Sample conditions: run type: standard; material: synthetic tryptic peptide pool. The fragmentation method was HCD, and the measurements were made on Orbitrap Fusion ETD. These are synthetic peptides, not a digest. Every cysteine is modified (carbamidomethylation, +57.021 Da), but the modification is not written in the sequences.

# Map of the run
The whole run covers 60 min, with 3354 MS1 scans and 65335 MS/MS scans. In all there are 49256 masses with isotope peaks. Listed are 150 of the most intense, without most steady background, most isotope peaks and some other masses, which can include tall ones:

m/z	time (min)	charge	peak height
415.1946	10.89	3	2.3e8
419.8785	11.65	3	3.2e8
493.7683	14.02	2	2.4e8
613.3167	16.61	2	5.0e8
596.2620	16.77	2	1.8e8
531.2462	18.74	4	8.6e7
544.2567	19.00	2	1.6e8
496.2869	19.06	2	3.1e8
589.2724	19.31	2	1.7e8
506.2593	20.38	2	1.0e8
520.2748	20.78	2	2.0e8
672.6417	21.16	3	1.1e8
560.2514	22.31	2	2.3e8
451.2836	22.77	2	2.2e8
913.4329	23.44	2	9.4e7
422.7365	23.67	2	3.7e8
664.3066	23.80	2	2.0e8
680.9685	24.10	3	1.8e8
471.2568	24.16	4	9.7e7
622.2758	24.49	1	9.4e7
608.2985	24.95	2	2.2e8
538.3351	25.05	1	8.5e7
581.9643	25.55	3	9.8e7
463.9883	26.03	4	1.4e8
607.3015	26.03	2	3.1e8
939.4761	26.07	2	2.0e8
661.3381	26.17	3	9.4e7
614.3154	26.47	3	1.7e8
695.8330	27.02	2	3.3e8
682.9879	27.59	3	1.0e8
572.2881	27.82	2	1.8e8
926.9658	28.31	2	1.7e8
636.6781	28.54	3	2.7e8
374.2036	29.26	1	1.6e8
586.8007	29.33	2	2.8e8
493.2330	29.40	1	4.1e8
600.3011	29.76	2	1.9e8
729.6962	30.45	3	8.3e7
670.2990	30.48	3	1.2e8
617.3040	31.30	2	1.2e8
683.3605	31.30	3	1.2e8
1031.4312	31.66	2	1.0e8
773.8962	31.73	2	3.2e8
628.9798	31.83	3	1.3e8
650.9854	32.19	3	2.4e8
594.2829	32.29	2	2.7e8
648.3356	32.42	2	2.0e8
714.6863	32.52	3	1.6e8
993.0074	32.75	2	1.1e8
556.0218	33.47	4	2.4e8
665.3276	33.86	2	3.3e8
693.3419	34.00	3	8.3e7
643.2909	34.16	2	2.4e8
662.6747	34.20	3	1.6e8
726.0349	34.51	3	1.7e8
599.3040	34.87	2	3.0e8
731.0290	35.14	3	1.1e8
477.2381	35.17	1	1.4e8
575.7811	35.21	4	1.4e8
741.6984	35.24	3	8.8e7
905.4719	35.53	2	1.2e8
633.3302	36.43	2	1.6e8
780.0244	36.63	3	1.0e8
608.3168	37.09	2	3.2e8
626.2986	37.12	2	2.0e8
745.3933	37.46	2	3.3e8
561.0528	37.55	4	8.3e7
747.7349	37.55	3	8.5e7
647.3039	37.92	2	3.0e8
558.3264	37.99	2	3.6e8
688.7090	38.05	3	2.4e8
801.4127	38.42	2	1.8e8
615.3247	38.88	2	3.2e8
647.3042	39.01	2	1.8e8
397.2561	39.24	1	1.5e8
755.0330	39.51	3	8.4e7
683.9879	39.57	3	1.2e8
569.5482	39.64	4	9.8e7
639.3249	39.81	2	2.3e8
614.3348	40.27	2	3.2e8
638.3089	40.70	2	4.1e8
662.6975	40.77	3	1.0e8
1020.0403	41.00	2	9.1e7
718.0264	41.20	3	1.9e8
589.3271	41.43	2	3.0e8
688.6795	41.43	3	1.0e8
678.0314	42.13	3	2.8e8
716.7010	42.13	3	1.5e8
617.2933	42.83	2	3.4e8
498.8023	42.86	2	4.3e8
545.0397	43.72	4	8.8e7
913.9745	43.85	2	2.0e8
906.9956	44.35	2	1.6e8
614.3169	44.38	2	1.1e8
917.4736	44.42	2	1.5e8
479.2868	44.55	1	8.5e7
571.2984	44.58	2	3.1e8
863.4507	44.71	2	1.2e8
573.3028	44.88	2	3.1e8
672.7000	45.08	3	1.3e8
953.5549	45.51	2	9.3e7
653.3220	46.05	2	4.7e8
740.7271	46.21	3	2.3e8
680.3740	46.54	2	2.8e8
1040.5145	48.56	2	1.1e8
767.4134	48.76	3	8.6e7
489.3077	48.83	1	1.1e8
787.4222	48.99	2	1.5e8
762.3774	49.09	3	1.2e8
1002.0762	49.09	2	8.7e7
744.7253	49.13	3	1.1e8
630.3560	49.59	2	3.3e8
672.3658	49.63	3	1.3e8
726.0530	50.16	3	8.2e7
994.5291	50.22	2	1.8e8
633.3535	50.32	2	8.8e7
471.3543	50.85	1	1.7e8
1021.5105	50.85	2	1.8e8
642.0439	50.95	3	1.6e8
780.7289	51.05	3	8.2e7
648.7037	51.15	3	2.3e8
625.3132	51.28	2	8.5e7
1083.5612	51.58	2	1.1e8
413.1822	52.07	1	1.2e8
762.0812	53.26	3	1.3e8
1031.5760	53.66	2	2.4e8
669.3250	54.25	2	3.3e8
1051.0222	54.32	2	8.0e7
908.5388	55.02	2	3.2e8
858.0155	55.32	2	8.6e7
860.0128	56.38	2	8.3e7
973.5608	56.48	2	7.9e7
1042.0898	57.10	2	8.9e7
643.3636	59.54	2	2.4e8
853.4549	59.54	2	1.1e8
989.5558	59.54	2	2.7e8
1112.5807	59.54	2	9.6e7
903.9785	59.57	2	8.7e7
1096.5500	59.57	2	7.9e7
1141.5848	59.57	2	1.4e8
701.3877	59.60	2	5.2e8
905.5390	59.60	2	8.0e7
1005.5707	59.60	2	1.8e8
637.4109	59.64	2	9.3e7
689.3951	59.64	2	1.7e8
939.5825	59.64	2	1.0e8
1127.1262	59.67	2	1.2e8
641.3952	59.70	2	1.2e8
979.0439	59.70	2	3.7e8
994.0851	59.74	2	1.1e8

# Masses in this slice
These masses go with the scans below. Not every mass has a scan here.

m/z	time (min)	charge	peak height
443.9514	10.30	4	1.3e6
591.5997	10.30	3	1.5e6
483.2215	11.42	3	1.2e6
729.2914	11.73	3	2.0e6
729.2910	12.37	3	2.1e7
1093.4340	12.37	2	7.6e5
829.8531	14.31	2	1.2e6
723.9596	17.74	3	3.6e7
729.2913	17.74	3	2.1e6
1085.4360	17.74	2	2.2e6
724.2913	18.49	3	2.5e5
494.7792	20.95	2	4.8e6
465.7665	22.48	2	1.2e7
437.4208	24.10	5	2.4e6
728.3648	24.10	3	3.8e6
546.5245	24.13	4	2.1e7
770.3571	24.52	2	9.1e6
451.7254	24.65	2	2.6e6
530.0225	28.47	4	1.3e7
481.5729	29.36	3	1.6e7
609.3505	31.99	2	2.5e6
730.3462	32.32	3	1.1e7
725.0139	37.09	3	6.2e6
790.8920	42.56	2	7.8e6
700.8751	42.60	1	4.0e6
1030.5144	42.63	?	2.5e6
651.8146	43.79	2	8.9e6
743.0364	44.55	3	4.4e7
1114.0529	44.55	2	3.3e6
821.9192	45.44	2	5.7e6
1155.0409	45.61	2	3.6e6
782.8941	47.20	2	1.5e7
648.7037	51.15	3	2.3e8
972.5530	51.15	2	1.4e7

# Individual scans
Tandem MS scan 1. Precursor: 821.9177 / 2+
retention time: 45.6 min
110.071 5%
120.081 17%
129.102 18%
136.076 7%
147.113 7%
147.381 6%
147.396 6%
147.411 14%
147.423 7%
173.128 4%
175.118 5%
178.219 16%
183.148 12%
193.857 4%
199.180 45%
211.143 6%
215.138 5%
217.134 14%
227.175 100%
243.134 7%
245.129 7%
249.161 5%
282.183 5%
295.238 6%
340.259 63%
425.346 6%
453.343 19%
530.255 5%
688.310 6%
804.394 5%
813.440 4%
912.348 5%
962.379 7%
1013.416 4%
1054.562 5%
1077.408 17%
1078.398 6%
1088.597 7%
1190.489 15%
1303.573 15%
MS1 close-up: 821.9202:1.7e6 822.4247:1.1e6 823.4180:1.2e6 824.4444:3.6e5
Explained peaks: b_2+ at 227.175 | b_3+ at 340.259 | a_2+ at 199.180 | b_4+ at 453.343 | y_9+ at 1077.408 | y_11+ at 1303.573 | y_10+ at 1190.489 | y_8+ at 962.379 | y_9+ isotope at 1078.398 | a_4+ at 425.346 | y_6+ at 688.310 | immonium H at 110.071 | y_2-CH4SO+ at 215.138 | y_9-CH4SO+ at 1013.416
Ranking:
1) ILLLIDNCSAHNM(+15.99)L (0.99)

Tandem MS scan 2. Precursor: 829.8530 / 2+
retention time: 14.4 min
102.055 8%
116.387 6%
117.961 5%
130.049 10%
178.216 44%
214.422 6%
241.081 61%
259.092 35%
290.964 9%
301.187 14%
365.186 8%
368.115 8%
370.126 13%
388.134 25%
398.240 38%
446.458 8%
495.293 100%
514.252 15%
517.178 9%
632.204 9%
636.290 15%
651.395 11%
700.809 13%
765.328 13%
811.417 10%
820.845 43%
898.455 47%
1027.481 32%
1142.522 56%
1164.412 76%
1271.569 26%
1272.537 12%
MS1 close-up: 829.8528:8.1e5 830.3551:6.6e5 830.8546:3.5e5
Explained peaks: none
Ranking: no confident match

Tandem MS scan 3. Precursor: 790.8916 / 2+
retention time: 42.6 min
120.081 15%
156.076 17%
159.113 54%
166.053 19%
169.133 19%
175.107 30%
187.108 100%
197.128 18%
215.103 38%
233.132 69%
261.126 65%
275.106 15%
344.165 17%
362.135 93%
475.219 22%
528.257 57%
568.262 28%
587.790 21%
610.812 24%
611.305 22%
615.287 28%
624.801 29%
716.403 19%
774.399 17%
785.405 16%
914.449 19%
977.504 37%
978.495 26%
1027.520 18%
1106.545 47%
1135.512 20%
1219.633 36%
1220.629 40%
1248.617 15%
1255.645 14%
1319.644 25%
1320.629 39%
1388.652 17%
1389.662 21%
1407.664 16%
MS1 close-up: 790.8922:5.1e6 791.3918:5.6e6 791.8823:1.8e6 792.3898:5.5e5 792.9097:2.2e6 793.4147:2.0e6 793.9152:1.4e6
Explained peaks: a_2+ at 187.108 | b_3+ at 362.135 | int(M(+15.99)L-CO) at 233.132 | int(M(+15.99)L) at 261.126 | y_10+ at 1106.545 | y_11+ isotope at 1220.629 | b_11+ isotope at 1320.629 | b_2+ at 215.103 | y_9+ at 977.504 | y_11+ at 1219.633 | y_2+ at 175.107 | b_10++ at 624.801 | b_9++ at 568.262 | y_9+ isotope at 978.495 | b_11+ at 1319.644 | b_4+ at 475.219 | b_12-NH3+ at 1389.662 | b_9+ at 1135.512 | y_7+ at 716.403 | b_12-H2O+ at 1388.652 | immonium F at 120.081 | b_10+ at 1248.617 | b_11-CH4SO+ at 1255.645
Ranking:
1) DVM(+15.99)LENFRNLASVG (0.99)

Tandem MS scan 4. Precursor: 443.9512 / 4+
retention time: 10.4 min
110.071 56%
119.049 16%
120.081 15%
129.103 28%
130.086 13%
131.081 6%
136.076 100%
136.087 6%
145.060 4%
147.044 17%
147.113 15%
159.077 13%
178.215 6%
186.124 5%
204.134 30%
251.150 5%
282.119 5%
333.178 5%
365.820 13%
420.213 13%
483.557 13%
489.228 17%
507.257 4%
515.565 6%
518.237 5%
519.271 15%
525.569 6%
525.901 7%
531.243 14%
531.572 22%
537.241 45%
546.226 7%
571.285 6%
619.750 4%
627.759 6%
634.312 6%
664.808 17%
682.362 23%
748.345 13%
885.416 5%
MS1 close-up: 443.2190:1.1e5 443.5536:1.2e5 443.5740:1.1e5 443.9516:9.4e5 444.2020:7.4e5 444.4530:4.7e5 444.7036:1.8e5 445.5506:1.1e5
Explained peaks: immonium Y at 136.076 | immonium H at 110.071 | y_15+++ at 537.241 | y_2+ at 204.134 | y_1-H2O+ at 129.103 | y_13+++ at 489.228 | y_12++ at 664.808 | y_1+ at 147.113 | y_5+ at 519.271 | y_7+ at 748.345 | y_1-NH3+ at 130.086 | y_4+ at 420.213 | y_6+ at 634.312 | b_11++ at 627.759 | y_14+++ at 518.237 | int(GSH) at 282.119 | y_3+ at 333.178 | y_2-H2O+ at 186.124 | y_8+ at 885.416 | int(GS) at 145.060
Ranking:
1) YGSHSEVQHNDVSEGK (0.99)

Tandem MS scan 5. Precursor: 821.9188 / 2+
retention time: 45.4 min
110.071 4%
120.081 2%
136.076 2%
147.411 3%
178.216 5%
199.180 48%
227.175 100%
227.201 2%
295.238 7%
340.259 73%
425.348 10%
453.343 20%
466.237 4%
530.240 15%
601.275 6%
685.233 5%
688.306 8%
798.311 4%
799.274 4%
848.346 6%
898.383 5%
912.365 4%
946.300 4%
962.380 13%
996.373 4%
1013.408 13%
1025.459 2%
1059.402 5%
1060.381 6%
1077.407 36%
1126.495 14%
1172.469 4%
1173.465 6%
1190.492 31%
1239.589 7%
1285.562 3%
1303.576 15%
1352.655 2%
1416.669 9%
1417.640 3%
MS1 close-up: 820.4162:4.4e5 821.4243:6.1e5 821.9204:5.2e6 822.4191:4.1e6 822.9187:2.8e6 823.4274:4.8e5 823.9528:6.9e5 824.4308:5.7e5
The same precursor as scan 1 and at about the same time. Recurring here: that scan's b_2+, b_3+, b_4+, y_6+, y_8+, y_9+, y_10+ and y_11+.
Explained peaks: b_2+ at 227.175 | b_3+ at 340.259 | a_2+ at 199.180 | y_9+ at 1077.407 | y_10+ at 1190.492 | b_4+ at 453.343 | y_4+ at 530.240 | y_11+ at 1303.576 | y_10-CH4SO+ at 1126.495 | y_8+ at 962.380 | y_9-CH4SO+ at 1013.408 | a_4+ at 425.348 | y_12+ at 1416.669 | y_6+ at 688.306 | y_11-CH4SO+ at 1239.589 | y_5+ at 601.275 | y_10-NH3+ at 1173.465 | y_9-NH3+ at 1060.381 | y_9-H2O+ at 1059.402 | y_8-CH4SO+ at 898.383 | y_4-CH4SO+ at 466.237 | immonium H at 110.071 | y_11-H2O+ at 1285.562 | y_12-CH4SO+ at 1352.655
Ranking:
1) ILLLIDNCSAHNM(+15.99)L (0.99)

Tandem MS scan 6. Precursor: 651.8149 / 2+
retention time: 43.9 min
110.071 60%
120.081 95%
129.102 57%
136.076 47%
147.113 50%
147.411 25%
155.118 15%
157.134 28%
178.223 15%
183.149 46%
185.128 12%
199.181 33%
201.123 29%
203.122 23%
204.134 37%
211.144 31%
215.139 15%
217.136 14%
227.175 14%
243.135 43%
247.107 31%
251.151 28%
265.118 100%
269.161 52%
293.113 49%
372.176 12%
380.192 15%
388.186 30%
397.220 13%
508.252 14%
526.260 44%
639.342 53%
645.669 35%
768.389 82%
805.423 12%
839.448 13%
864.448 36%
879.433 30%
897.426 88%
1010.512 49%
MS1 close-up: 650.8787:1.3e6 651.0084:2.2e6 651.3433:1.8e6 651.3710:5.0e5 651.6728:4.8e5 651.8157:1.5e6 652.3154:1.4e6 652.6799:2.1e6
Explained peaks: a_2+ at 265.118 | y_7+ at 897.426 | y_6+ at 768.389 | immonium H at 110.071 | y_5+ at 639.342 | y_2+ at 269.161 | b_2+ at 293.113 | y_8+ at 1010.512 | immonium Y at 136.076 | y_4+ at 526.260 | int(LE) at 243.135 | b_3-H2O+ at 388.186 | y_2-H2O+ at 251.151 | y_3-NH3+ at 380.192 | int(LE-CO) at 215.139 | y_4-H2O+ at 508.252 | y_3+ at 397.220 | int(LEE) at 372.176
Ranking:
1) EYLEEIEQHL (0.99)

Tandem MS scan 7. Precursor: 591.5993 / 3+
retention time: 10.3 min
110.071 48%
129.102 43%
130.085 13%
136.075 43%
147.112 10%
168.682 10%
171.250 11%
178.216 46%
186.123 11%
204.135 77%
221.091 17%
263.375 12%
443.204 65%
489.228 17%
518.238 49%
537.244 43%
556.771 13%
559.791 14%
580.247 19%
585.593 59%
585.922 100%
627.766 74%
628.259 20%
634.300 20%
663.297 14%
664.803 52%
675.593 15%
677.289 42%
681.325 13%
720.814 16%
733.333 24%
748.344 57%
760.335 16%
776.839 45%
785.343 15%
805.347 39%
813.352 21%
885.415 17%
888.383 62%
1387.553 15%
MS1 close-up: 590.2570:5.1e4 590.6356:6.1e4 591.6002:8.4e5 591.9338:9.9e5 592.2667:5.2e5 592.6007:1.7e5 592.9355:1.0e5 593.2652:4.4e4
Same neutral mass as scan 4, at another charge and at about the same time. Shared peaks include scan 4's y_2+, y_6+, y_7+, y_8+, y_12++, y_13+++, y_14+++ and y_15+++.
Explained peaks: p-NH3+++ at 585.922 | y_2+ at 204.135 | b_11++ at 627.766 | y_8++ at 443.204 | b_8+ at 888.383 | p-H2O+++ at 585.593 | y_7+ at 748.344 | y_12++ at 664.803 | y_14+++ at 518.238 | immonium H at 110.071 | y_14++ at 776.839 | y_15+++ at 537.244 | y_1-H2O+ at 129.102 | immonium Y at 136.075 | b_12++ at 677.289 | y_15++ at 805.347 | y_13++ at 733.333 | b_11++ isotope at 628.259 | y_6+ at 634.300 | y_8+ at 885.415 | y_13+++ at 489.228 | b_2+ at 221.091 | b_13++ at 720.814 | b_7+ at 760.335 | b_14++ at 785.343 | y_10++ at 556.771 | y_1-NH3+ at 130.085 | y_2-H2O+ at 186.123 | y_1+ at 147.112
Ranking:
1) YGSHSEVQHNDVSEGK (0.99)

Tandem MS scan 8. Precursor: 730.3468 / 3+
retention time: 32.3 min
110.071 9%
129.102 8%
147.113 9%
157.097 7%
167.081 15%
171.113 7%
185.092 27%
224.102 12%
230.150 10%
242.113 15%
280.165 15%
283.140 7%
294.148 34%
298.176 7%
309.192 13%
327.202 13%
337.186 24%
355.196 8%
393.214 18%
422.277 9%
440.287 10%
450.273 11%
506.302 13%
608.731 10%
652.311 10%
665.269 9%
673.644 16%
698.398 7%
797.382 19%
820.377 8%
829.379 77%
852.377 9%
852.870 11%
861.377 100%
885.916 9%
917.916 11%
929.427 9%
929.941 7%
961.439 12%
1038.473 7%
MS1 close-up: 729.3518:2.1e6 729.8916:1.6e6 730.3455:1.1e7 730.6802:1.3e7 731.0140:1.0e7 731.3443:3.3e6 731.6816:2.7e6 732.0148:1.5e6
Explained peaks: y_14++ at 861.377 | y_14-CH4SO++ at 829.379 | y_2+ at 294.148 | int(PS) at 185.092 | b_4-H2O+ at 337.186 | y_3+ at 393.214 | y_17+++ at 673.644 | int(PSI-H2O) at 280.165 | int(GPS) at 242.113 | int(PS-H2O) at 167.081 | y_4+ at 506.302 | a_4+ at 327.202 | int(GPS-H2O) at 224.102 | y_16++ at 961.439 | b_5-H2O+ at 450.273 | y_15++ at 917.916 | y_14-NH3++ at 852.870 | y_2-CH4SO+ at 230.150 | y_1+ at 147.113 | y_16-CH4SO++ at 929.427 | y_14-H2O++ at 852.377 | immonium H at 110.071 | y_15-CH4SO++ at 885.916 | b_4+ at 355.196 | y_1-H2O+ at 129.102 | y_18++ at 1038.473 | y_16-CH4SO++ isotope at 929.941 | b_2+ at 171.113 | int(PS-CO) at 157.097 | int(PSI) at 298.176 | int(PNA) at 283.140
Ranking:
1) LGPSIPNAHSCEM(+15.99)CILVM(+15.99)K (0.99)

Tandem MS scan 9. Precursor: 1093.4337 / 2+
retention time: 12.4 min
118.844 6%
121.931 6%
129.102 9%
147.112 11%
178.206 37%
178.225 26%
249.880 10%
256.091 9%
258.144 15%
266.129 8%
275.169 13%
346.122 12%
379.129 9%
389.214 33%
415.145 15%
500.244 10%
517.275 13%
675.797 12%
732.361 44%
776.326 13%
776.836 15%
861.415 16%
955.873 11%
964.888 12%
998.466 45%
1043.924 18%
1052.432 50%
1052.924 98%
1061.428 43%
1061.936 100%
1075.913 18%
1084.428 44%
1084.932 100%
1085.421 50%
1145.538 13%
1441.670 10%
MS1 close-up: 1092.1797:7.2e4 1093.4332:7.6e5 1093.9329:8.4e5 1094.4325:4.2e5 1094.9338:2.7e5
Explained peaks: p-CH4SO++ isotope at 1061.936 | p-NH3++ at 1084.932 | p-NH3++ isotope at 1085.421 | y_8+ at 998.466 | y_6+ at 732.361 | p-H2O++ at 1084.428 | p-CH4SO++ at 1061.428 | y_3+ at 389.214 | y_7+ at 861.415 | y_13++ isotope at 776.836 | b_4-H2O+ at 415.145 | y_2-NH3+ at 258.144 | y_13++ at 776.326 | y_2+ at 275.169 | y_9+ at 1145.538 | y_4+ at 517.275 | b_3+ at 346.122 | y_1+ at 147.112 | y_17-NH3++ at 955.873 | y_4-NH3+ at 500.244 | y_1-H2O+ at 129.102
Ranking:
1) EESSSDSDM(+15.99)GFHESQQNQK (0.99)

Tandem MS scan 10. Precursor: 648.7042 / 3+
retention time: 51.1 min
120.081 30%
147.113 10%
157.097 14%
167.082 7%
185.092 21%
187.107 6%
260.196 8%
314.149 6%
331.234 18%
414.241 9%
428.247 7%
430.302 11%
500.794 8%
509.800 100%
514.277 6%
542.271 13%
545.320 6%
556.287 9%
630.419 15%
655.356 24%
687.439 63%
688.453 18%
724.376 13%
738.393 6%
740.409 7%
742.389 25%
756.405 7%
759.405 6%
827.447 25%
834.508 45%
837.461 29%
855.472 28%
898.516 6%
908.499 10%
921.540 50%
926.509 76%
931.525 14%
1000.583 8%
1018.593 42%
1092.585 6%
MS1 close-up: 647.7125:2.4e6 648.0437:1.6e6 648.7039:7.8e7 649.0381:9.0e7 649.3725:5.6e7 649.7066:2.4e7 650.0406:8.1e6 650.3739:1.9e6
Explained peaks: y_10++ at 509.800 | b_9+ at 926.509 | y_7+ at 687.439 | y_9+ at 921.540 | y_8+ at 834.508 | y_10+ at 1018.593 | immonium F at 120.081 | b_8-H2O+ at 837.461 | b_8+ at 855.472 | b_7+ at 742.389 | b_6+ at 655.356 | int(PS) at 185.092 | y_7+ isotope at 688.453 | y_3+ at 331.234 | y_6+ at 630.419 | int(PS-CO) at 157.097 | b_7-H2O+ at 724.376 | b_5+ at 542.271 | y_4+ at 430.302 | b_9-H2O+ at 908.499 | y_1+ at 147.113 | y_10-H2O+ at 1000.583 | y_10-H2O++ at 500.794 | y_2+ at 260.196 | int(PS-H2O) at 167.082 | a_5+ at 514.277 | a_9+ at 898.516 | b_11-H2O+ at 1092.585 | b_2+ at 187.107 | y_11++ at 545.320
Ranking:
1) VSFAHLSLAPSFGSLVALK (0.99)

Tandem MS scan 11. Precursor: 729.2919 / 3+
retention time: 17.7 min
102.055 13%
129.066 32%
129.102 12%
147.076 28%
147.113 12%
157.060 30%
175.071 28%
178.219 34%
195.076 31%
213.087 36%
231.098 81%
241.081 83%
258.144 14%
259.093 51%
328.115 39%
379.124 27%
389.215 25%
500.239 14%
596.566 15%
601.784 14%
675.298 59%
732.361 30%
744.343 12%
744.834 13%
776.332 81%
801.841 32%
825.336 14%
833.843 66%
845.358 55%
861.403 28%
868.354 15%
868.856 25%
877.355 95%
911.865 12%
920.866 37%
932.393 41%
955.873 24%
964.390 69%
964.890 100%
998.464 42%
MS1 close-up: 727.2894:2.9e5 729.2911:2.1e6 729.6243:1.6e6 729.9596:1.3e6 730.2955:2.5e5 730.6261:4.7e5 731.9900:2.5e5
Same neutral mass as scan 9, at another charge, but 5 min later. Shared peaks include scan 9's y_1+, y_3+, y_6+, y_7+, y_8+ and y_13++.
Explained peaks: y_17++ isotope at 964.890 | y_15++ at 877.355 | b_2-H2O+ at 241.081 | a_2+ at 231.098 | y_13++ at 776.332 | y_17++ at 964.390 | y_14++ at 833.843 | y_11++ at 675.298 | y_15-CH4SO++ at 845.358 | b_2+ at 259.093 | y_8+ at 998.464 | y_17-CH4SO++ at 932.393 | b_3-H2O+ at 328.115 | y_16++ at 920.866 | y_14-CH4SO++ at 801.841 | int(SS-H2O) at 157.060 | y_6+ at 732.361 | int(SS-CO) at 147.076 | y_7+ at 861.403 | int(SS) at 175.071 | y_15-NH3++ at 868.856 | y_3+ at 389.215 | y_17-NH3++ at 955.873 | y_15-H2O++ at 868.354 | y_10++ at 601.784 | y_14-NH3++ at 825.336 | y_2-NH3+ at 258.144 | y_4-NH3+ at 500.239 | a_1+ at 102.055 | y_1-H2O+ at 129.102 | y_1+ at 147.113 | y_16-H2O++ at 911.865
Ranking:
1) EESSSDSDM(+15.99)GFHESQQNQK (0.99)

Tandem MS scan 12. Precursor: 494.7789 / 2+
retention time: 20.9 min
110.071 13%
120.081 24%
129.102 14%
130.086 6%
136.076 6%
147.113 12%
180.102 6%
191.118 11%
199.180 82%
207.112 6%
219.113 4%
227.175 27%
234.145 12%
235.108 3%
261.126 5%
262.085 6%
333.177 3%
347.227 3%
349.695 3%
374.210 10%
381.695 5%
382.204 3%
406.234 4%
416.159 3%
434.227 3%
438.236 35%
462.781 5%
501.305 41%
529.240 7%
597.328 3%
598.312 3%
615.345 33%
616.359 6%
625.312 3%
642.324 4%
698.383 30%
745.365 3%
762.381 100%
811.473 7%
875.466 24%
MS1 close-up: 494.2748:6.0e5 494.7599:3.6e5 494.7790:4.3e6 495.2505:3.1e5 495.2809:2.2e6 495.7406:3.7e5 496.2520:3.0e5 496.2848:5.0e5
Explained peaks: y_7+ at 762.381 | a_2+ at 199.180 | y_5+ at 501.305 | y_8++ at 438.236 | y_6+ at 615.345 | y_7-CH4SO+ at 698.383 | b_2+ at 227.175 | y_8+ at 875.466 | y_1-H2O+ at 129.102 | y_2+ at 234.145 | y_1+ at 147.113 | b_3+ at 374.210 | y_8-CH4SO+ at 811.473 | y_6+ isotope at 616.359 | y_1-NH3+ at 130.086 | int(M(+15.99)N) at 262.085 | y_7++ at 381.695 | int(IM(+15.99)) at 261.126 | p-CH4SO++ at 462.781 | y_8-CH4SO++ at 406.234 | b_6+ at 642.324 | int(NPGI) at 382.204 | y_7-CH4SO++ at 349.695 | y_3+ at 347.227 | int(M(+15.99)NPG) at 416.159
Ranking:
1) IIM(+15.99)NPGISK (0.99)

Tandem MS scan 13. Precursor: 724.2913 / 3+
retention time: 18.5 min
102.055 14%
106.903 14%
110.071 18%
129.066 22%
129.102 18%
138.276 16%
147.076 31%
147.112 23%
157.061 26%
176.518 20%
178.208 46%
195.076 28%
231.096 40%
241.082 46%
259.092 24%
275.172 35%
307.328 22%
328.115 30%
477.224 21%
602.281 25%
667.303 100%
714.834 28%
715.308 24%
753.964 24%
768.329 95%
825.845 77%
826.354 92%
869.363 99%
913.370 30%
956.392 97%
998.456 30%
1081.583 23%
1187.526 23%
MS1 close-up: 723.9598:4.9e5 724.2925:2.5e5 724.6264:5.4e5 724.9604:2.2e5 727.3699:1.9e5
Explained peaks: y_11++ at 667.303 | y_15++ at 869.363 | y_17++ at 956.392 | y_13++ at 768.329 | y_14++ isotope at 826.354 | y_14++ at 825.845 | b_2-H2O+ at 241.082 | a_2+ at 231.096 | y_2+ at 275.172 | b_3-H2O+ at 328.115 | y_8+ at 998.456 | b_2+ at 259.092 | y_1+ at 147.112 | immonium H at 110.071 | y_1-H2O+ at 129.102 | a_1+ at 102.055
Ranking:
1) EESSSDSDMGFHESQQNQK isolated at M+1 (0.90)

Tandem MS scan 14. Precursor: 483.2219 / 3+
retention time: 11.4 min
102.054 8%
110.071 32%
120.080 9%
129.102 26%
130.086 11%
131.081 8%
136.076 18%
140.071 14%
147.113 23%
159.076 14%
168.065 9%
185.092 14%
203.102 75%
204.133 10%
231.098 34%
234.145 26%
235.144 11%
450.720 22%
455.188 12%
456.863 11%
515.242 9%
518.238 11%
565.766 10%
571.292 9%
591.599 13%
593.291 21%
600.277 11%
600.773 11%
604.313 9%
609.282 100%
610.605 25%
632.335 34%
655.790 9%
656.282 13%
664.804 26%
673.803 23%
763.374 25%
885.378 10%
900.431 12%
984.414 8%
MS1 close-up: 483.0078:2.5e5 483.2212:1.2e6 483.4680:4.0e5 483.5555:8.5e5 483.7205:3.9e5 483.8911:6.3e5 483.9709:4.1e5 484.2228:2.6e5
Explained peaks: y_11++ at 609.282 | a_2+ at 203.102 | y_6+ at 632.335 | b_2+ at 231.098 | immonium H at 110.071 | y_2+ at 234.145 | y_1-H2O+ at 129.102 | y_12-H2O++ at 664.804 | y_7+ at 763.374 | y_1+ at 147.113 | y_12++ at 673.803 | y_8++ at 450.720 | y_8+ at 900.431 | int(STEH) at 455.188 | y_11-NH3++ at 600.773 | y_1-NH3+ at 130.086 | y_11-H2O++ at 600.277 | y_10++ at 565.766 | y_9++ at 515.242 | immonium E at 102.054
Ranking:
1) TESTEHMGQNVSK (0.99)

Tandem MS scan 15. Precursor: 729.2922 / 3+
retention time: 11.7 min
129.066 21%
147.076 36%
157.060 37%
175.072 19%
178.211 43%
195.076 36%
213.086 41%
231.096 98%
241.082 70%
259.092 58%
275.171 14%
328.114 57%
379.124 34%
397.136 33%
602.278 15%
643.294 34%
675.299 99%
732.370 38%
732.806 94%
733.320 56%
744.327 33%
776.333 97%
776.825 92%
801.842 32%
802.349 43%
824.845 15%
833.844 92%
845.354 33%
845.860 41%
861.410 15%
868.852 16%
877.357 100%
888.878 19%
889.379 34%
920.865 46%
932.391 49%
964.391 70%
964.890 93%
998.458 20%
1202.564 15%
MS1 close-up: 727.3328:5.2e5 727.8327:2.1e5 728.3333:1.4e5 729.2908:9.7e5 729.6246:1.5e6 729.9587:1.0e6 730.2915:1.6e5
Same precursor as scan 11, but 6 min earlier. Shared peaks include that scan's y_7+, y_8+, y_11++, y_13++, y_14++, y_15++, y_16++ and y_17++.
Explained peaks: y_15++ at 877.357 | y_11++ at 675.299 | a_2+ at 231.096 | y_13++ at 776.333 | y_12++ at 732.806 | y_17++ isotope at 964.890 | y_13++ isotope at 776.825 | y_14++ at 833.844 | b_2-H2O+ at 241.082 | y_17++ at 964.391 | b_2+ at 259.092 | b_3-H2O+ at 328.114 | y_12++ isotope at 733.320 | y_17-CH4SO++ at 932.391 | y_16++ at 920.865 | y_14-CH4SO++ isotope at 802.349 | y_15-CH4SO++ isotope at 845.860 | y_6+ at 732.370 | int(SS-H2O) at 157.060 | int(SS-CO) at 147.076 | y_16-CH4SO++ isotope at 889.379 | y_11-CH4SO++ at 643.294 | y_15-CH4SO++ at 845.354 | y_13-CH4SO++ at 744.327 | y_14-CH4SO++ at 801.842 | y_8+ at 998.458 | int(SS) at 175.072 | y_16-CH4SO++ at 888.878 | y_15-NH3++ at 868.852 | y_14-H2O++ at 824.845 | y_10+ at 1202.564 | y_7+ at 861.410 | y_2+ at 275.171
Ranking:
1) EESSSDSDM(+15.99)GFHESQQNQK (0.99)

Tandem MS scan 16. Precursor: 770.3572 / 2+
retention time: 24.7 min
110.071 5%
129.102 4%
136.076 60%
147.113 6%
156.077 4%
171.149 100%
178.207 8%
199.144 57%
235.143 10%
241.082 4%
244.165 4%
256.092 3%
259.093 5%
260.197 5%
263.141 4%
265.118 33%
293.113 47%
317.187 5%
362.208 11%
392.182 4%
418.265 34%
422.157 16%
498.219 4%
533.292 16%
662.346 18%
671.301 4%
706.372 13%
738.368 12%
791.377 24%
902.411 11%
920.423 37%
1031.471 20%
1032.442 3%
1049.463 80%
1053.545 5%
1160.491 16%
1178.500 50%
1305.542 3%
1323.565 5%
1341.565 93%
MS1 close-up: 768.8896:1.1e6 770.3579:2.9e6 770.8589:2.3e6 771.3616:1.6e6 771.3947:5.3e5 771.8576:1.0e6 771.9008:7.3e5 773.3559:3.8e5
Explained peaks: a_2+ at 171.149 | y_11+ at 1341.565 | y_9+ at 1049.463 | immonium Y at 136.076 | b_2+ at 199.144 | y_10+ at 1178.500 | int(YE) at 293.113 | y_8+ at 920.423 | y_4+ at 418.265 | int(YE-CO) at 265.118 | y_7+ at 791.377 | y_10-H2O+ at 1160.491 | int(YEE) at 422.157 | y_5+ at 533.292 | y_8-H2O+ at 902.411 | b_3+ at 362.208 | int(VY-CO) at 235.143 | y_1+ at 147.113 | y_2+ at 260.197 | y_11-H2O+ at 1323.565 | int(EE) at 259.093 | int(EE-H2O) at 241.082 | int(VYE) at 392.182 | int(VY) at 263.141 | y_1-H2O+ at 129.102 | y_9-NH3+ at 1032.442
Ranking:
1) VVYEEEEEDGTLK (0.99)

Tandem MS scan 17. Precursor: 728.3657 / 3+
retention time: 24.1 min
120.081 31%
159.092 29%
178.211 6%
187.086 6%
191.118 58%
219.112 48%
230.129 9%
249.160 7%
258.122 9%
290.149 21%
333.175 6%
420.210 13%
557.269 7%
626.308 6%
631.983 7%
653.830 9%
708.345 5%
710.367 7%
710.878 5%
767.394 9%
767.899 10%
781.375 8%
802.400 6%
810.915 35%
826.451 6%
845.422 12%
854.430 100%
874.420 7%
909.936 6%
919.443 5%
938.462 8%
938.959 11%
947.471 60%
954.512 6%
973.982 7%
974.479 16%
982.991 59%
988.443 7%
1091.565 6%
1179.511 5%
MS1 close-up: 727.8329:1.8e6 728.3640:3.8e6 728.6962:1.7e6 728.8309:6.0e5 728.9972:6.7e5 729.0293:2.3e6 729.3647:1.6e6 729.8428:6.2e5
Explained peaks: y_15++ at 854.430 | y_16++ at 947.471 | y_17++ at 982.991 | a_2+ at 191.118 | b_2+ at 219.112 | y_14++ at 810.915 | immonium F at 120.081 | immonium W at 159.092 | b_3+ at 290.149 | y_17-NH3++ at 974.479 | y_4+ at 420.210 | y_15-H2O++ at 845.422 | y_16-NH3++ at 938.959 | y_13++ isotope at 767.899 | y_13++ at 767.394 | y_11++ at 653.830 | int(AW-CO) at 230.129 | int(AW) at 258.122 | y_16-H2O++ at 938.462 | y_5+ at 557.269 | y_16+++ at 631.983 | y_12++ at 710.367 | y_17-H2O++ at 973.982 | y_9+ at 1091.565 | y_7+ at 826.451 | y_8+ at 954.512 | y_3+ at 333.175 | y_14-NH3++ at 802.400 | y_12++ isotope at 710.878
Ranking:
1) AFAWSSNLSQHQRIHSGEK (0.99)

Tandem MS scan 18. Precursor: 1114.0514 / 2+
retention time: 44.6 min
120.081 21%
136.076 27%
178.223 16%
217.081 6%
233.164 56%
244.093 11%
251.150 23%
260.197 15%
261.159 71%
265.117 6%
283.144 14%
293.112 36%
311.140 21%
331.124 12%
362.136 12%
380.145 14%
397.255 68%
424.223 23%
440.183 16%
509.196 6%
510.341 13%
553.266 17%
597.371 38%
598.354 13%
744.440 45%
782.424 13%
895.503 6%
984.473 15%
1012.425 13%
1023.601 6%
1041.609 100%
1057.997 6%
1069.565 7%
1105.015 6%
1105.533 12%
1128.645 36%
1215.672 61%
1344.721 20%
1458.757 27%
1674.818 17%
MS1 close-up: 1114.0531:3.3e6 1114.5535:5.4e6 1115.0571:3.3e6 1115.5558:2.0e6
Explained peaks: y_9+ at 1041.609 | b_2+ at 261.159 | y_3+ at 397.255 | y_11+ at 1215.672 | a_2+ at 233.164 | y_6+ at 744.440 | y_5+ at 597.371 | int(YE) at 293.112 | y_10+ at 1128.645 | immonium Y at 136.076 | y_13+ at 1458.757 | int(IH) at 251.150 | b_3+ at 424.223 | int(FY) at 311.140 | immonium F at 120.081 | y_12+ at 1344.721 | b_4+ at 553.266 | int(FYE) at 440.183 | y_2+ at 260.197 | int(FY-CO) at 283.144 | int(YES) at 380.145 | y_4+ at 510.341 | b_8+ at 1012.425 | p-NH3++ at 1105.533 | int(YES-H2O) at 362.136 | int(SEN) at 331.124 | int(EN) at 244.093 | int(ES) at 217.081 | int(YE-CO) at 265.117 | y_9-H2O+ at 1023.601
Ranking:
1) IFYESENESSPSIFSIHLK (0.99)

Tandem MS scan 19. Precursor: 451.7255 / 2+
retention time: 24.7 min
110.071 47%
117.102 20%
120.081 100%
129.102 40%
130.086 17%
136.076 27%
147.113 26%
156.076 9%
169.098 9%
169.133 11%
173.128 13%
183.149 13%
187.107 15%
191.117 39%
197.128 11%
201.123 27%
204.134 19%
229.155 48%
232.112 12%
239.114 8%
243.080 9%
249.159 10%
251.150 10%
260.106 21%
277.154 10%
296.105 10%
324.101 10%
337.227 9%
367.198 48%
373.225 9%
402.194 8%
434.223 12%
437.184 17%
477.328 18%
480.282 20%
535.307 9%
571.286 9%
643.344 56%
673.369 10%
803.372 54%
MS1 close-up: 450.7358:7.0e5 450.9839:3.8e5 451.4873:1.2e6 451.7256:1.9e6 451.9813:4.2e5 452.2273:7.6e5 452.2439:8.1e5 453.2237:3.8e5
Explained peaks: y_5+ at 643.344 | y_6+ at 803.372 | y_3+ at 367.198 | y_1-H2O+ at 129.102 | immonium Y at 136.076 | y_1+ at 147.113 | b_2+ at 260.106 | y_4+ at 480.282 | y_2+ at 204.134 | y_1-NH3+ at 130.086 | int(CYL) at 437.184 | y_2-NH3+ at 187.107 | a_2+ at 232.112 | y_6++ at 402.194
Ranking:
1) VCYLYGK (0.99)

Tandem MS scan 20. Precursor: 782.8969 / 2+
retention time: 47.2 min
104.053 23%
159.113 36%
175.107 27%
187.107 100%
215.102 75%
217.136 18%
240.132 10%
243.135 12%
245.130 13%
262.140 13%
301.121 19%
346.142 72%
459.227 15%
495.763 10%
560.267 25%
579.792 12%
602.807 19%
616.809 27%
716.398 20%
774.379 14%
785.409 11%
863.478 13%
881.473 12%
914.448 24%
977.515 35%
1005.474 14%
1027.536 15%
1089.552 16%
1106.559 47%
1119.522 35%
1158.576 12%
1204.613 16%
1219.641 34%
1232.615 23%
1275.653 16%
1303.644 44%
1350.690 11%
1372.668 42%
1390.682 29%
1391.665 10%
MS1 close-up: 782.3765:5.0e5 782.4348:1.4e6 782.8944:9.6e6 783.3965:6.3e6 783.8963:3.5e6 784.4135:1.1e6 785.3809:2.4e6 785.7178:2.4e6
Compared with scan 3, the neutral mass is about 15.99 Da lighter. Shared peaks include scan 3's b_2+, y_2+, y_7+, y_9+, y_10+ and y_11+. Shifted by that mass, divided by the ion's charge: that scan's b_3+ to 346.142, b_4+ to 459.227, b_9+ to 1119.522, b_9++ to 560.267, b_10+ to 1232.615.
Explained peaks: a_2+ at 187.107 | b_2+ at 215.102 | b_3+ at 346.142 | y_10+ at 1106.559 | b_11+ at 1303.644 | b_12-H2O+ at 1372.668 | y_9+ at 977.515 | b_9+ at 1119.522 | y_11+ at 1219.641 | b_12+ at 1390.682 | b_10++ at 616.809 | y_2+ at 175.107 | b_9++ at 560.267 | immonium M at 104.053 | b_10+ at 1232.615 | y_7+ at 716.398 | int(ML-CO) at 217.136 | a_11+ at 1275.653 | a_10+ at 1204.613 | b_4+ at 459.227 | b_8+ at 1005.474 | p-NH3++ at 774.379 | y_3+ at 262.140 | int(ML) at 245.130 | y_8+ at 863.478 | int(LE) at 243.135 | y_12+ at 1350.690 | b_12+ isotope at 1391.665
Ranking:
1) DVMLENFRNLASVG (0.99)

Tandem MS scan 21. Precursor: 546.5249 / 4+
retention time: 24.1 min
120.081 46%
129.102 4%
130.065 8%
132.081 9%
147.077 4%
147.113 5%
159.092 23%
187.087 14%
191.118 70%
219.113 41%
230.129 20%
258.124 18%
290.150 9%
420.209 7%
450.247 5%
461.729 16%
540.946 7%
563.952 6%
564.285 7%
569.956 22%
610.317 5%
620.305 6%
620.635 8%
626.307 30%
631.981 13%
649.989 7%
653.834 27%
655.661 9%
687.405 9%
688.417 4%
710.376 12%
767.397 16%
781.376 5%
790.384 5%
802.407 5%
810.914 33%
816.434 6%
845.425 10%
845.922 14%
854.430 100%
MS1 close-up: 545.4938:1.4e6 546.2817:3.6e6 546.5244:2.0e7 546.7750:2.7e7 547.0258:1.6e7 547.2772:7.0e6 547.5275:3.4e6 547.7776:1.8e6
The same neutral mass as scan 17, at another charge and at about the same time. Recurring here: scan 17's b_3+, y_4+, y_11++, y_12++, y_13++, y_14++, y_15++ and y_16+++.
Explained peaks: y_15++ at 854.430 | a_2+ at 191.118 | immonium F at 120.081 | b_2+ at 219.113 | y_14++ at 810.914 | y_11++ at 653.834 | immonium W at 159.092 | y_15+++ at 569.956 | int(AW-CO) at 230.129 | int(AW) at 258.124 | y_13++ at 767.397 | y_15-NH3++ at 845.922 | y_16+++ at 631.981 | y_12++ at 710.376 | y_15-H2O++ at 845.425 | y_17+++ at 655.661 | b_3+ at 290.150 | y_4+ at 420.209 | y_14+++ at 540.946 | y_1+ at 147.113 | y_10++ at 610.317 | y_14-NH3++ at 802.407 | y_1-H2O+ at 129.102
Ranking:
1) AFAWSSNLSQHQRIHSGEK (0.99)

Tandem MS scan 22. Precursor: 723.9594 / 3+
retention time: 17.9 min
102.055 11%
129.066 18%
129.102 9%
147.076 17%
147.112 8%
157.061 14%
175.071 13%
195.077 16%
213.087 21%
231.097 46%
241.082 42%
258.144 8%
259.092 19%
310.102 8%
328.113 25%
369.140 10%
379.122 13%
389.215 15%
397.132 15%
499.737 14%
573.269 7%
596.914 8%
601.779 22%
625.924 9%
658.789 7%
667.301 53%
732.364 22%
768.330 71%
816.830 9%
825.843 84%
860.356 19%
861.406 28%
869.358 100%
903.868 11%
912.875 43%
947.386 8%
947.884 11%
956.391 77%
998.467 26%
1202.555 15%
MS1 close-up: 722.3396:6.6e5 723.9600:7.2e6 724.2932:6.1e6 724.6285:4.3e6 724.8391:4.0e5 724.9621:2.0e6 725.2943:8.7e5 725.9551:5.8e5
Compared with scan 9, the neutral mass is about 16.00 Da lighter. The peaks in common include scan 9's y_1+, y_3+, y_6+, y_7+ and y_8+. Shifted by that mass, divided by the ion's charge: scan 9's y_13++ to 768.330.
Explained peaks: y_15++ at 869.358 | y_14++ at 825.843 | y_17++ at 956.391 | y_13++ at 768.330 | y_11++ at 667.301 | a_2+ at 231.097 | y_16++ at 912.875 | b_2-H2O+ at 241.082 | y_7+ at 861.406 | y_8+ at 998.467 | b_3-H2O+ at 328.113 | y_10++ at 601.779 | y_6+ at 732.364 | b_2+ at 259.092 | y_15-H2O++ at 860.356 | int(SS-CO) at 147.076 | y_10+ at 1202.555 | y_3+ at 389.215 | y_8++ at 499.737 | int(SS-H2O) at 157.061 | int(SS) at 175.071 | y_16-H2O++ at 903.868 | a_1+ at 102.055 | y_17-NH3++ at 947.884 | y_1-H2O+ at 129.102 | y_14-H2O++ at 816.830 | y_2-NH3+ at 258.144 | y_1+ at 147.112 | y_17-H2O++ at 947.386 | y_9++ at 573.269 | y_11-NH3++ at 658.789
Ranking:
1) EESSSDSDMGFHESQQNQK (0.99)

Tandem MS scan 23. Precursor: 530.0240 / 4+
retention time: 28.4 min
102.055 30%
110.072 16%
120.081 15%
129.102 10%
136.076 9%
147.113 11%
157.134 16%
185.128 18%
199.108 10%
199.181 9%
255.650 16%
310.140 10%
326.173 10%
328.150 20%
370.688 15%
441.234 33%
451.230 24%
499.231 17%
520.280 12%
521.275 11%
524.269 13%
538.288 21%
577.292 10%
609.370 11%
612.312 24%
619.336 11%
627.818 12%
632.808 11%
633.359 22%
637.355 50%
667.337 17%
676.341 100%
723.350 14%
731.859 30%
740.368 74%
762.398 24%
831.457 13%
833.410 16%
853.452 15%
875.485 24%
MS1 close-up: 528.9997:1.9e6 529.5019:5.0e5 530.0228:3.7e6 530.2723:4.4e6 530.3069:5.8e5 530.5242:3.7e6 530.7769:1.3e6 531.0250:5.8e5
Explained peaks: y_12++ at 676.341 | y_7+ at 740.368 | b_6+ at 637.355 | b_4+ at 441.234 | immonium E at 102.055 | y_13-H2O++ at 731.859 | y_12+++ at 451.230 | int(PTYHL) at 612.312 | b_5+ at 538.288 | int(PET) at 328.150 | int(PTYH) at 499.231 | y_12-H2O++ at 667.337 | immonium H at 110.072 | y_8+ at 853.452 | y_7++ at 370.688 | int(PETPV) at 524.269 | b_5-H2O+ at 520.280 | y_11++ at 627.818 | y_1+ at 147.113 | b_11++ at 632.808 | y_1-H2O+ at 129.102 | int(TP) at 199.108 | y_10++ at 577.292 | int(PET-H2O) at 310.140 | int(PVE) at 326.173 | immonium Y at 136.076
Ranking:
1) LPETPVEPTYHLPSSQGHK (0.99)

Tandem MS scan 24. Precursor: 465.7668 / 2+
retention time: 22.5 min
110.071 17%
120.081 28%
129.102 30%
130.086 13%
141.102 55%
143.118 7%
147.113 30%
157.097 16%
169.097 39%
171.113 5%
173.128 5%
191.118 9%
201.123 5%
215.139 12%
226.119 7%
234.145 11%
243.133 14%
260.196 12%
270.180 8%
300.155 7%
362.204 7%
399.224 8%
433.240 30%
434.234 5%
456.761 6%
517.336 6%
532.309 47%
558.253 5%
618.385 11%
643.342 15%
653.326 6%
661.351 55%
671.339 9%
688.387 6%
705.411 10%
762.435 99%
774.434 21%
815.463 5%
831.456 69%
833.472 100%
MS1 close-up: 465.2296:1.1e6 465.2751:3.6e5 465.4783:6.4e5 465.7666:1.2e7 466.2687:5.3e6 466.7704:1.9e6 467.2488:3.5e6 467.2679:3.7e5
Explained peaks: y_9+ at 833.472 | y_8+ at 762.435 | a_2+ at 141.102 | b_2+ at 169.097 | y_1+ at 147.113 | y_1-H2O+ at 129.102 | a_8+ at 643.342 | y_1-NH3+ at 130.086 | y_2+ at 260.196 | y_6+ at 618.385 | y_7+ at 705.411 | b_8+ at 671.339 | b_3+ at 226.119 | int(GL-CO) at 143.118 | b_8-H2O+ at 653.326 | p-H2O++ at 456.761 | y_7-NH3+ at 688.387 | y_5+ at 517.336 | int(GL) at 171.113 | y_9-H2O+ at 815.463 | b_7+ at 558.253
Ranking:
1) PAGSTSGLLK (0.99)

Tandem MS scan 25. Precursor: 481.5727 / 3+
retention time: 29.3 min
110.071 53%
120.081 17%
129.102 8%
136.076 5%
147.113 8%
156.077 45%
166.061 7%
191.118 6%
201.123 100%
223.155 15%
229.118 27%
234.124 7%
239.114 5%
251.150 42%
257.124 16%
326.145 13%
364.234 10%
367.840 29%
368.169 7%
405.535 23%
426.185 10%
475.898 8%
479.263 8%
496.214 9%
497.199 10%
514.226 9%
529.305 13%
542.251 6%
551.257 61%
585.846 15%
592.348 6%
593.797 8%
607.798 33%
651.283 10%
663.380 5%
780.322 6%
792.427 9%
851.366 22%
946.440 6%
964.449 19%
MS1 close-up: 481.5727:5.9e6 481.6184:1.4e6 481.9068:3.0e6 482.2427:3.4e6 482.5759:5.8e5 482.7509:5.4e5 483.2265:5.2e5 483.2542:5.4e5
Explained peaks: a_2+ at 201.123 | y_9++ at 551.257 | immonium H at 110.071 | y_1+ at 156.077 | int(LH) at 251.150 | y_10++ at 607.798 | y_9+++ at 367.840 | b_2+ at 229.118 | y_10+++ at 405.535 | y_7+ at 851.366 | y_8+ at 964.449 | y_2+ at 257.124 | int(LH-CO) at 223.155 | y_5++ at 326.145 | y_5+ at 651.283 | y_4-NH3+ at 497.199 | y_7++ at 426.185 | int(ILH) at 364.234 | y_4+ at 514.226 | b_7+ at 792.427 | y_4-H2O+ at 496.214 | b_4+ at 479.263 | p-NH3+++ at 475.898 | b_10++ at 593.797 | y_9+++ isotope at 368.169 | y_8-H2O+ at 946.440 | b_5+ at 592.348 | y_6+ at 780.322 | y_9-H2O++ at 542.251 | b_6+ at 663.380 | y_2-H2O+ at 239.114
Ranking:
1) DILHLAEHQETH (0.99)

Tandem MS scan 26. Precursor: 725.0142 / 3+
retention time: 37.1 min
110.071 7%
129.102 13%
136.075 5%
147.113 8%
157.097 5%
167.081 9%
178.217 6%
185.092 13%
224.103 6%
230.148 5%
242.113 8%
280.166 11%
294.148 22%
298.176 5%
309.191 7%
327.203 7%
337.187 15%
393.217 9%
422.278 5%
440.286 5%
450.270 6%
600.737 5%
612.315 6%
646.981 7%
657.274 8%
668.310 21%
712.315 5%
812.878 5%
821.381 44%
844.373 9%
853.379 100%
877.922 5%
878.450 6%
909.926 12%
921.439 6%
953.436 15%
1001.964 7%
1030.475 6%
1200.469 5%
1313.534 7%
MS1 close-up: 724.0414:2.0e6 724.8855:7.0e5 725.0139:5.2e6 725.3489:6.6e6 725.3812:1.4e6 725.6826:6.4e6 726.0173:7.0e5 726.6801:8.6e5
Relative to scan 8, the neutral mass is about 16.00 Da lighter. Recurring here: that scan's y_1+, y_2+ and y_3+. Shifted by that mass, divided by the ion's charge: that scan's y_14++ to 853.379, y_15++ to 909.926, y_16++ to 953.436, y_17+++ to 668.310, y_18++ to 1030.475.
Explained peaks: y_14++ at 853.379 | y_14-CH4SO++ at 821.381 | y_2+ at 294.148 | y_17+++ at 668.310 | y_16++ at 953.436 | b_4-H2O+ at 337.187 | y_1-H2O+ at 129.102 | int(PS) at 185.092 | y_15++ at 909.926 | int(PSI-H2O) at 280.166 | y_14-H2O++ at 844.373 | y_3+ at 393.217 | int(PS-H2O) at 167.081 | int(GPS) at 242.113 | y_1+ at 147.113 | immonium H at 110.071 | y_17++ at 1001.964 | y_16-CH4SO++ at 921.439 | int(GPS-H2O) at 224.103 | y_18++ at 1030.475 | b_5-H2O+ at 450.270 | y_15-CH4SO++ at 877.922 | y_2-CH4SO+ at 230.148 | int(PS-CO) at 157.097 | y_11++ at 712.315 | int(PSI) at 298.176
Ranking:
1) LGPSIPNAHSCEMCILVM(+15.99)K (0.98)

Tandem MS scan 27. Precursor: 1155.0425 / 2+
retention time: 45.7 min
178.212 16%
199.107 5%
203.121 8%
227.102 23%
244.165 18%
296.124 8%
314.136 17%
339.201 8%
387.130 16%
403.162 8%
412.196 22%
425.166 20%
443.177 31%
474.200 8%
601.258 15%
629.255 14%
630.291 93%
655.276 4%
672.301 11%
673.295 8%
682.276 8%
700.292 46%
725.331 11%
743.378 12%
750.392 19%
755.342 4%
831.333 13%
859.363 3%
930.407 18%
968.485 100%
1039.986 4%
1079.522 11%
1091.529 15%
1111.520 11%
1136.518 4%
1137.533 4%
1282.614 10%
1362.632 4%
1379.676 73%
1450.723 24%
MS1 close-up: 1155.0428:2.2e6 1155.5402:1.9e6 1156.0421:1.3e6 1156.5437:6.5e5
Explained peaks: y_8+ at 968.485 | y_5+ at 630.291 | y_11+ at 1379.676 | int(PESEWA) at 700.292 | int(PESE) at 443.177 | y_12+ at 1450.723 | int(PE) at 227.102 | int(PWQ) at 412.196 | int(PWQPQL) at 750.392 | y_2+ at 244.165 | b_8+ at 930.407 | int(PES) at 314.136 | int(PCE) at 387.130 | int(PESEW) at 629.255 | y_6+ at 743.378 | int(PQLPCE) at 725.331 | y_9-NH3+ at 1079.522 | y_10+ at 1282.614 | a_2+ at 203.121 | int(PES-H2O) at 296.124 | int(SEW) at 403.162 | int(PQL) at 339.201 | int(SEWA) at 474.200 | int(PE-CO) at 199.107 | y_17++ at 1039.986 | b_6-H2O+ at 655.276 | y_11-NH3+ at 1362.632 | b_7+ at 859.363
Ranking:
1) MVPESEWAPWQPQLPCEPK (0.99)

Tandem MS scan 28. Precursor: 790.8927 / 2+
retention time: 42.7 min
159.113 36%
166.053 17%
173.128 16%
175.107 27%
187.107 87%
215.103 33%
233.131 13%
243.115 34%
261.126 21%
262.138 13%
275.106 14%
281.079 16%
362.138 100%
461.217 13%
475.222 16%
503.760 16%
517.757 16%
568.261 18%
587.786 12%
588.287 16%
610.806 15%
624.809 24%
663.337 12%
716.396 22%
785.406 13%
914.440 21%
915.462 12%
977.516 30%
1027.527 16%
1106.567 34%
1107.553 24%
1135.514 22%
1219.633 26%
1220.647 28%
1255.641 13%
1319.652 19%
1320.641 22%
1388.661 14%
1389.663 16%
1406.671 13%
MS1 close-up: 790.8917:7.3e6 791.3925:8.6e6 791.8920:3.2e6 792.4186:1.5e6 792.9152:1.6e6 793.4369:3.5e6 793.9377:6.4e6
The same precursor as scan 3 and at about the same time. The peaks in common include that scan's b_9++, b_10++, b_11+, y_2+, y_7+, y_9+, y_10+ and y_11+.
Explained peaks: b_3+ at 362.138 | a_2+ at 187.107 | y_10+ at 1106.567 | b_2+ at 215.103 | y_9+ at 977.516 | y_11+ isotope at 1220.647 | y_2+ at 175.107 | y_11+ at 1219.633 | y_10+ isotope at 1107.553 | b_10++ at 624.809 | b_11+ isotope at 1320.641 | y_7+ at 716.396 | b_9+ at 1135.514 | int(M(+15.99)L) at 261.126 | b_11+ at 1319.652 | b_9++ at 568.261 | b_12-NH3+ at 1389.663 | b_4+ at 475.222 | b_12-H2O+ at 1388.661 | b_12+ at 1406.671 | int(M(+15.99)L-CO) at 233.131 | y_3+ at 262.138 | b_11-CH4SO+ at 1255.641
Ranking:
1) DVM(+15.99)LENFRNLASVG (0.99)

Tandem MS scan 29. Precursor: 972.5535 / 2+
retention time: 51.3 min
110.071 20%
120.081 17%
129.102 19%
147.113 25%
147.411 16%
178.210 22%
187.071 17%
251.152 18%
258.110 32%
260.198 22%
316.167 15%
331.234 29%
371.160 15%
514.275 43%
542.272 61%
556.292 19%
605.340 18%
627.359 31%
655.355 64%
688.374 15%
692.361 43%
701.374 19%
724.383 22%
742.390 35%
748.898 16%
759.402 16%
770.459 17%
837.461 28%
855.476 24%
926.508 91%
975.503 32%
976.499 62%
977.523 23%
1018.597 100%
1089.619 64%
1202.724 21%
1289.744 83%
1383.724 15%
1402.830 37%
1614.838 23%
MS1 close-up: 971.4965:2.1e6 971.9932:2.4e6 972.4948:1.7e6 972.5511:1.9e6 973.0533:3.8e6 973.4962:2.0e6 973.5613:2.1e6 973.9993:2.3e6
Same neutral mass as scan 10, at another charge and at about the same time. Shared peaks include that scan's b_6+, b_7+, b_8+, b_9+, y_1+, y_2+, y_3+ and y_10+.
Explained peaks: y_10+ at 1018.597 | b_9+ at 926.508 | y_13+ at 1289.744 | b_6+ at 655.355 | y_11+ at 1089.619 | b_5+ at 542.272 | a_5+ at 514.275 | b_14-H2O++ at 692.361 | y_14+ at 1402.830 | b_7+ at 742.390 | a_6+ at 627.359 | y_3+ at 331.234 | b_8-H2O+ at 837.461 | y_1+ at 147.113 | b_8+ at 855.476 | b_7-H2O+ at 724.383 | y_2+ at 260.198 | y_12+ at 1202.724 | immonium H at 110.071 | b_14++ at 701.374 | y_1-H2O+ at 129.102 | int(HL) at 251.152 | y_15++ at 770.459 | immonium F at 120.081 | b_15-H2O++ at 748.898 | b_3-H2O+ at 316.167 | b_14-H2O+ at 1383.724
Ranking:
1) VSFAHLSLAPSFGSLVALK (0.99)

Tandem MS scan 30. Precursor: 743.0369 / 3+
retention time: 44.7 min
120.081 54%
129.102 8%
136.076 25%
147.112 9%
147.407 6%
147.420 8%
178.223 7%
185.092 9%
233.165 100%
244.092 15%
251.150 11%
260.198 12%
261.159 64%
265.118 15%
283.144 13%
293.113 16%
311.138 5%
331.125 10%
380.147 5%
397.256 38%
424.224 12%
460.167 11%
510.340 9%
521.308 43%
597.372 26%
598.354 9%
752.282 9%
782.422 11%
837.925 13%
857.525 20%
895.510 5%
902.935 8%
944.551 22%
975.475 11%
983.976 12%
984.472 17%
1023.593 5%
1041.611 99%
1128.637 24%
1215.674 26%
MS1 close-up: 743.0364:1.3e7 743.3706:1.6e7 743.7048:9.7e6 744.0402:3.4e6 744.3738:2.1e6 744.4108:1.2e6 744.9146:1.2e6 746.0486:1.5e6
Same neutral mass as scan 18, in a different charge state and at about the same time. Recurring here: that scan's b_3+, y_2+, y_3+, y_4+, y_5+, y_9+, y_10+ and y_11+.
Explained peaks: a_2+ at 233.165 | y_9+ at 1041.611 | b_2+ at 261.159 | immonium F at 120.081 | y_9++ at 521.308 | y_3+ at 397.256 | y_5+ at 597.372 | y_11+ at 1215.674 | immonium Y at 136.076 | y_10+ at 1128.637 | y_8+ at 944.551 | y_7+ at 857.525 | y_17++ isotope at 984.472 | int(YE) at 293.113 | int(EN) at 244.092 | int(YE-CO) at 265.118 | int(FY-CO) at 283.144 | y_15++ at 837.925 | y_2+ at 260.198 | y_17++ at 983.976 | b_3+ at 424.224 | int(ESEN) at 460.167 | int(IH) at 251.150 | int(SEN) at 331.125 | int(SP) at 185.092 | y_4+ at 510.340 | y_1+ at 147.112 | y_1-H2O+ at 129.102 | int(FY) at 311.138 | y_9-H2O+ at 1023.593 | int(YES) at 380.147
Ranking:
1) IFYESENESSPSIFSIHLK (0.99)

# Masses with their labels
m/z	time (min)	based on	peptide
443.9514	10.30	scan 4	YGSHSEVQHNDVSEGK
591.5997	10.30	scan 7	YGSHSEVQHNDVSEGK
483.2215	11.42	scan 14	TESTEHMGQNVSK
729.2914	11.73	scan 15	EESSSDSDM(+15.99)GFHESQQNQK
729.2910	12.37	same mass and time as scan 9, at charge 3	EESSSDSDM(+15.99)GFHESQQNQK
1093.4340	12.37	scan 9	EESSSDSDM(+15.99)GFHESQQNQK
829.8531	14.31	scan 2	unassigned
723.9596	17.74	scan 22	EESSSDSDMGFHESQQNQK
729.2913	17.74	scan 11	EESSSDSDM(+15.99)GFHESQQNQK
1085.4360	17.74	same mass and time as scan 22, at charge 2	EESSSDSDMGFHESQQNQK
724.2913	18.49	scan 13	EESSSDSDMGFHESQQNQK isolated at M+1
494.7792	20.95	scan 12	IIM(+15.99)NPGISK
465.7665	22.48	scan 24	PAGSTSGLLK
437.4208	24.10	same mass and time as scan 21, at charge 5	AFAWSSNLSQHQRIHSGEK
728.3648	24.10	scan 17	AFAWSSNLSQHQRIHSGEK
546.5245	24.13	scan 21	AFAWSSNLSQHQRIHSGEK
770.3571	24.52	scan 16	VVYEEEEEDGTLK
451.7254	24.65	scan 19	VCYLYGK
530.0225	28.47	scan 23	LPETPVEPTYHLPSSQGHK
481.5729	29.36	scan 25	DILHLAEHQETH
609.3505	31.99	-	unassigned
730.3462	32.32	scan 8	LGPSIPNAHSCEM(+15.99)CILVM(+15.99)K
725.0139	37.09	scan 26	LGPSIPNAHSCEMCILVM(+15.99)K
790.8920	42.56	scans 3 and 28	DVM(+15.99)LENFRNLASVG
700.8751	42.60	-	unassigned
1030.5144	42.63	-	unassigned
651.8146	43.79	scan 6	EYLEEIEQHL
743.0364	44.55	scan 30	IFYESENESSPSIFSIHLK
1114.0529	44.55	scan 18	IFYESENESSPSIFSIHLK
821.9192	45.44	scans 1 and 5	ILLLIDNCSAHNM(+15.99)L
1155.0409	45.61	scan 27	MVPESEWAPWQPQLPCEPK
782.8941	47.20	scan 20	DVMLENFRNLASVG
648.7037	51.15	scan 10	VSFAHLSLAPSFGSLVALK
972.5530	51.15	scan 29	VSFAHLSLAPSFGSLVALK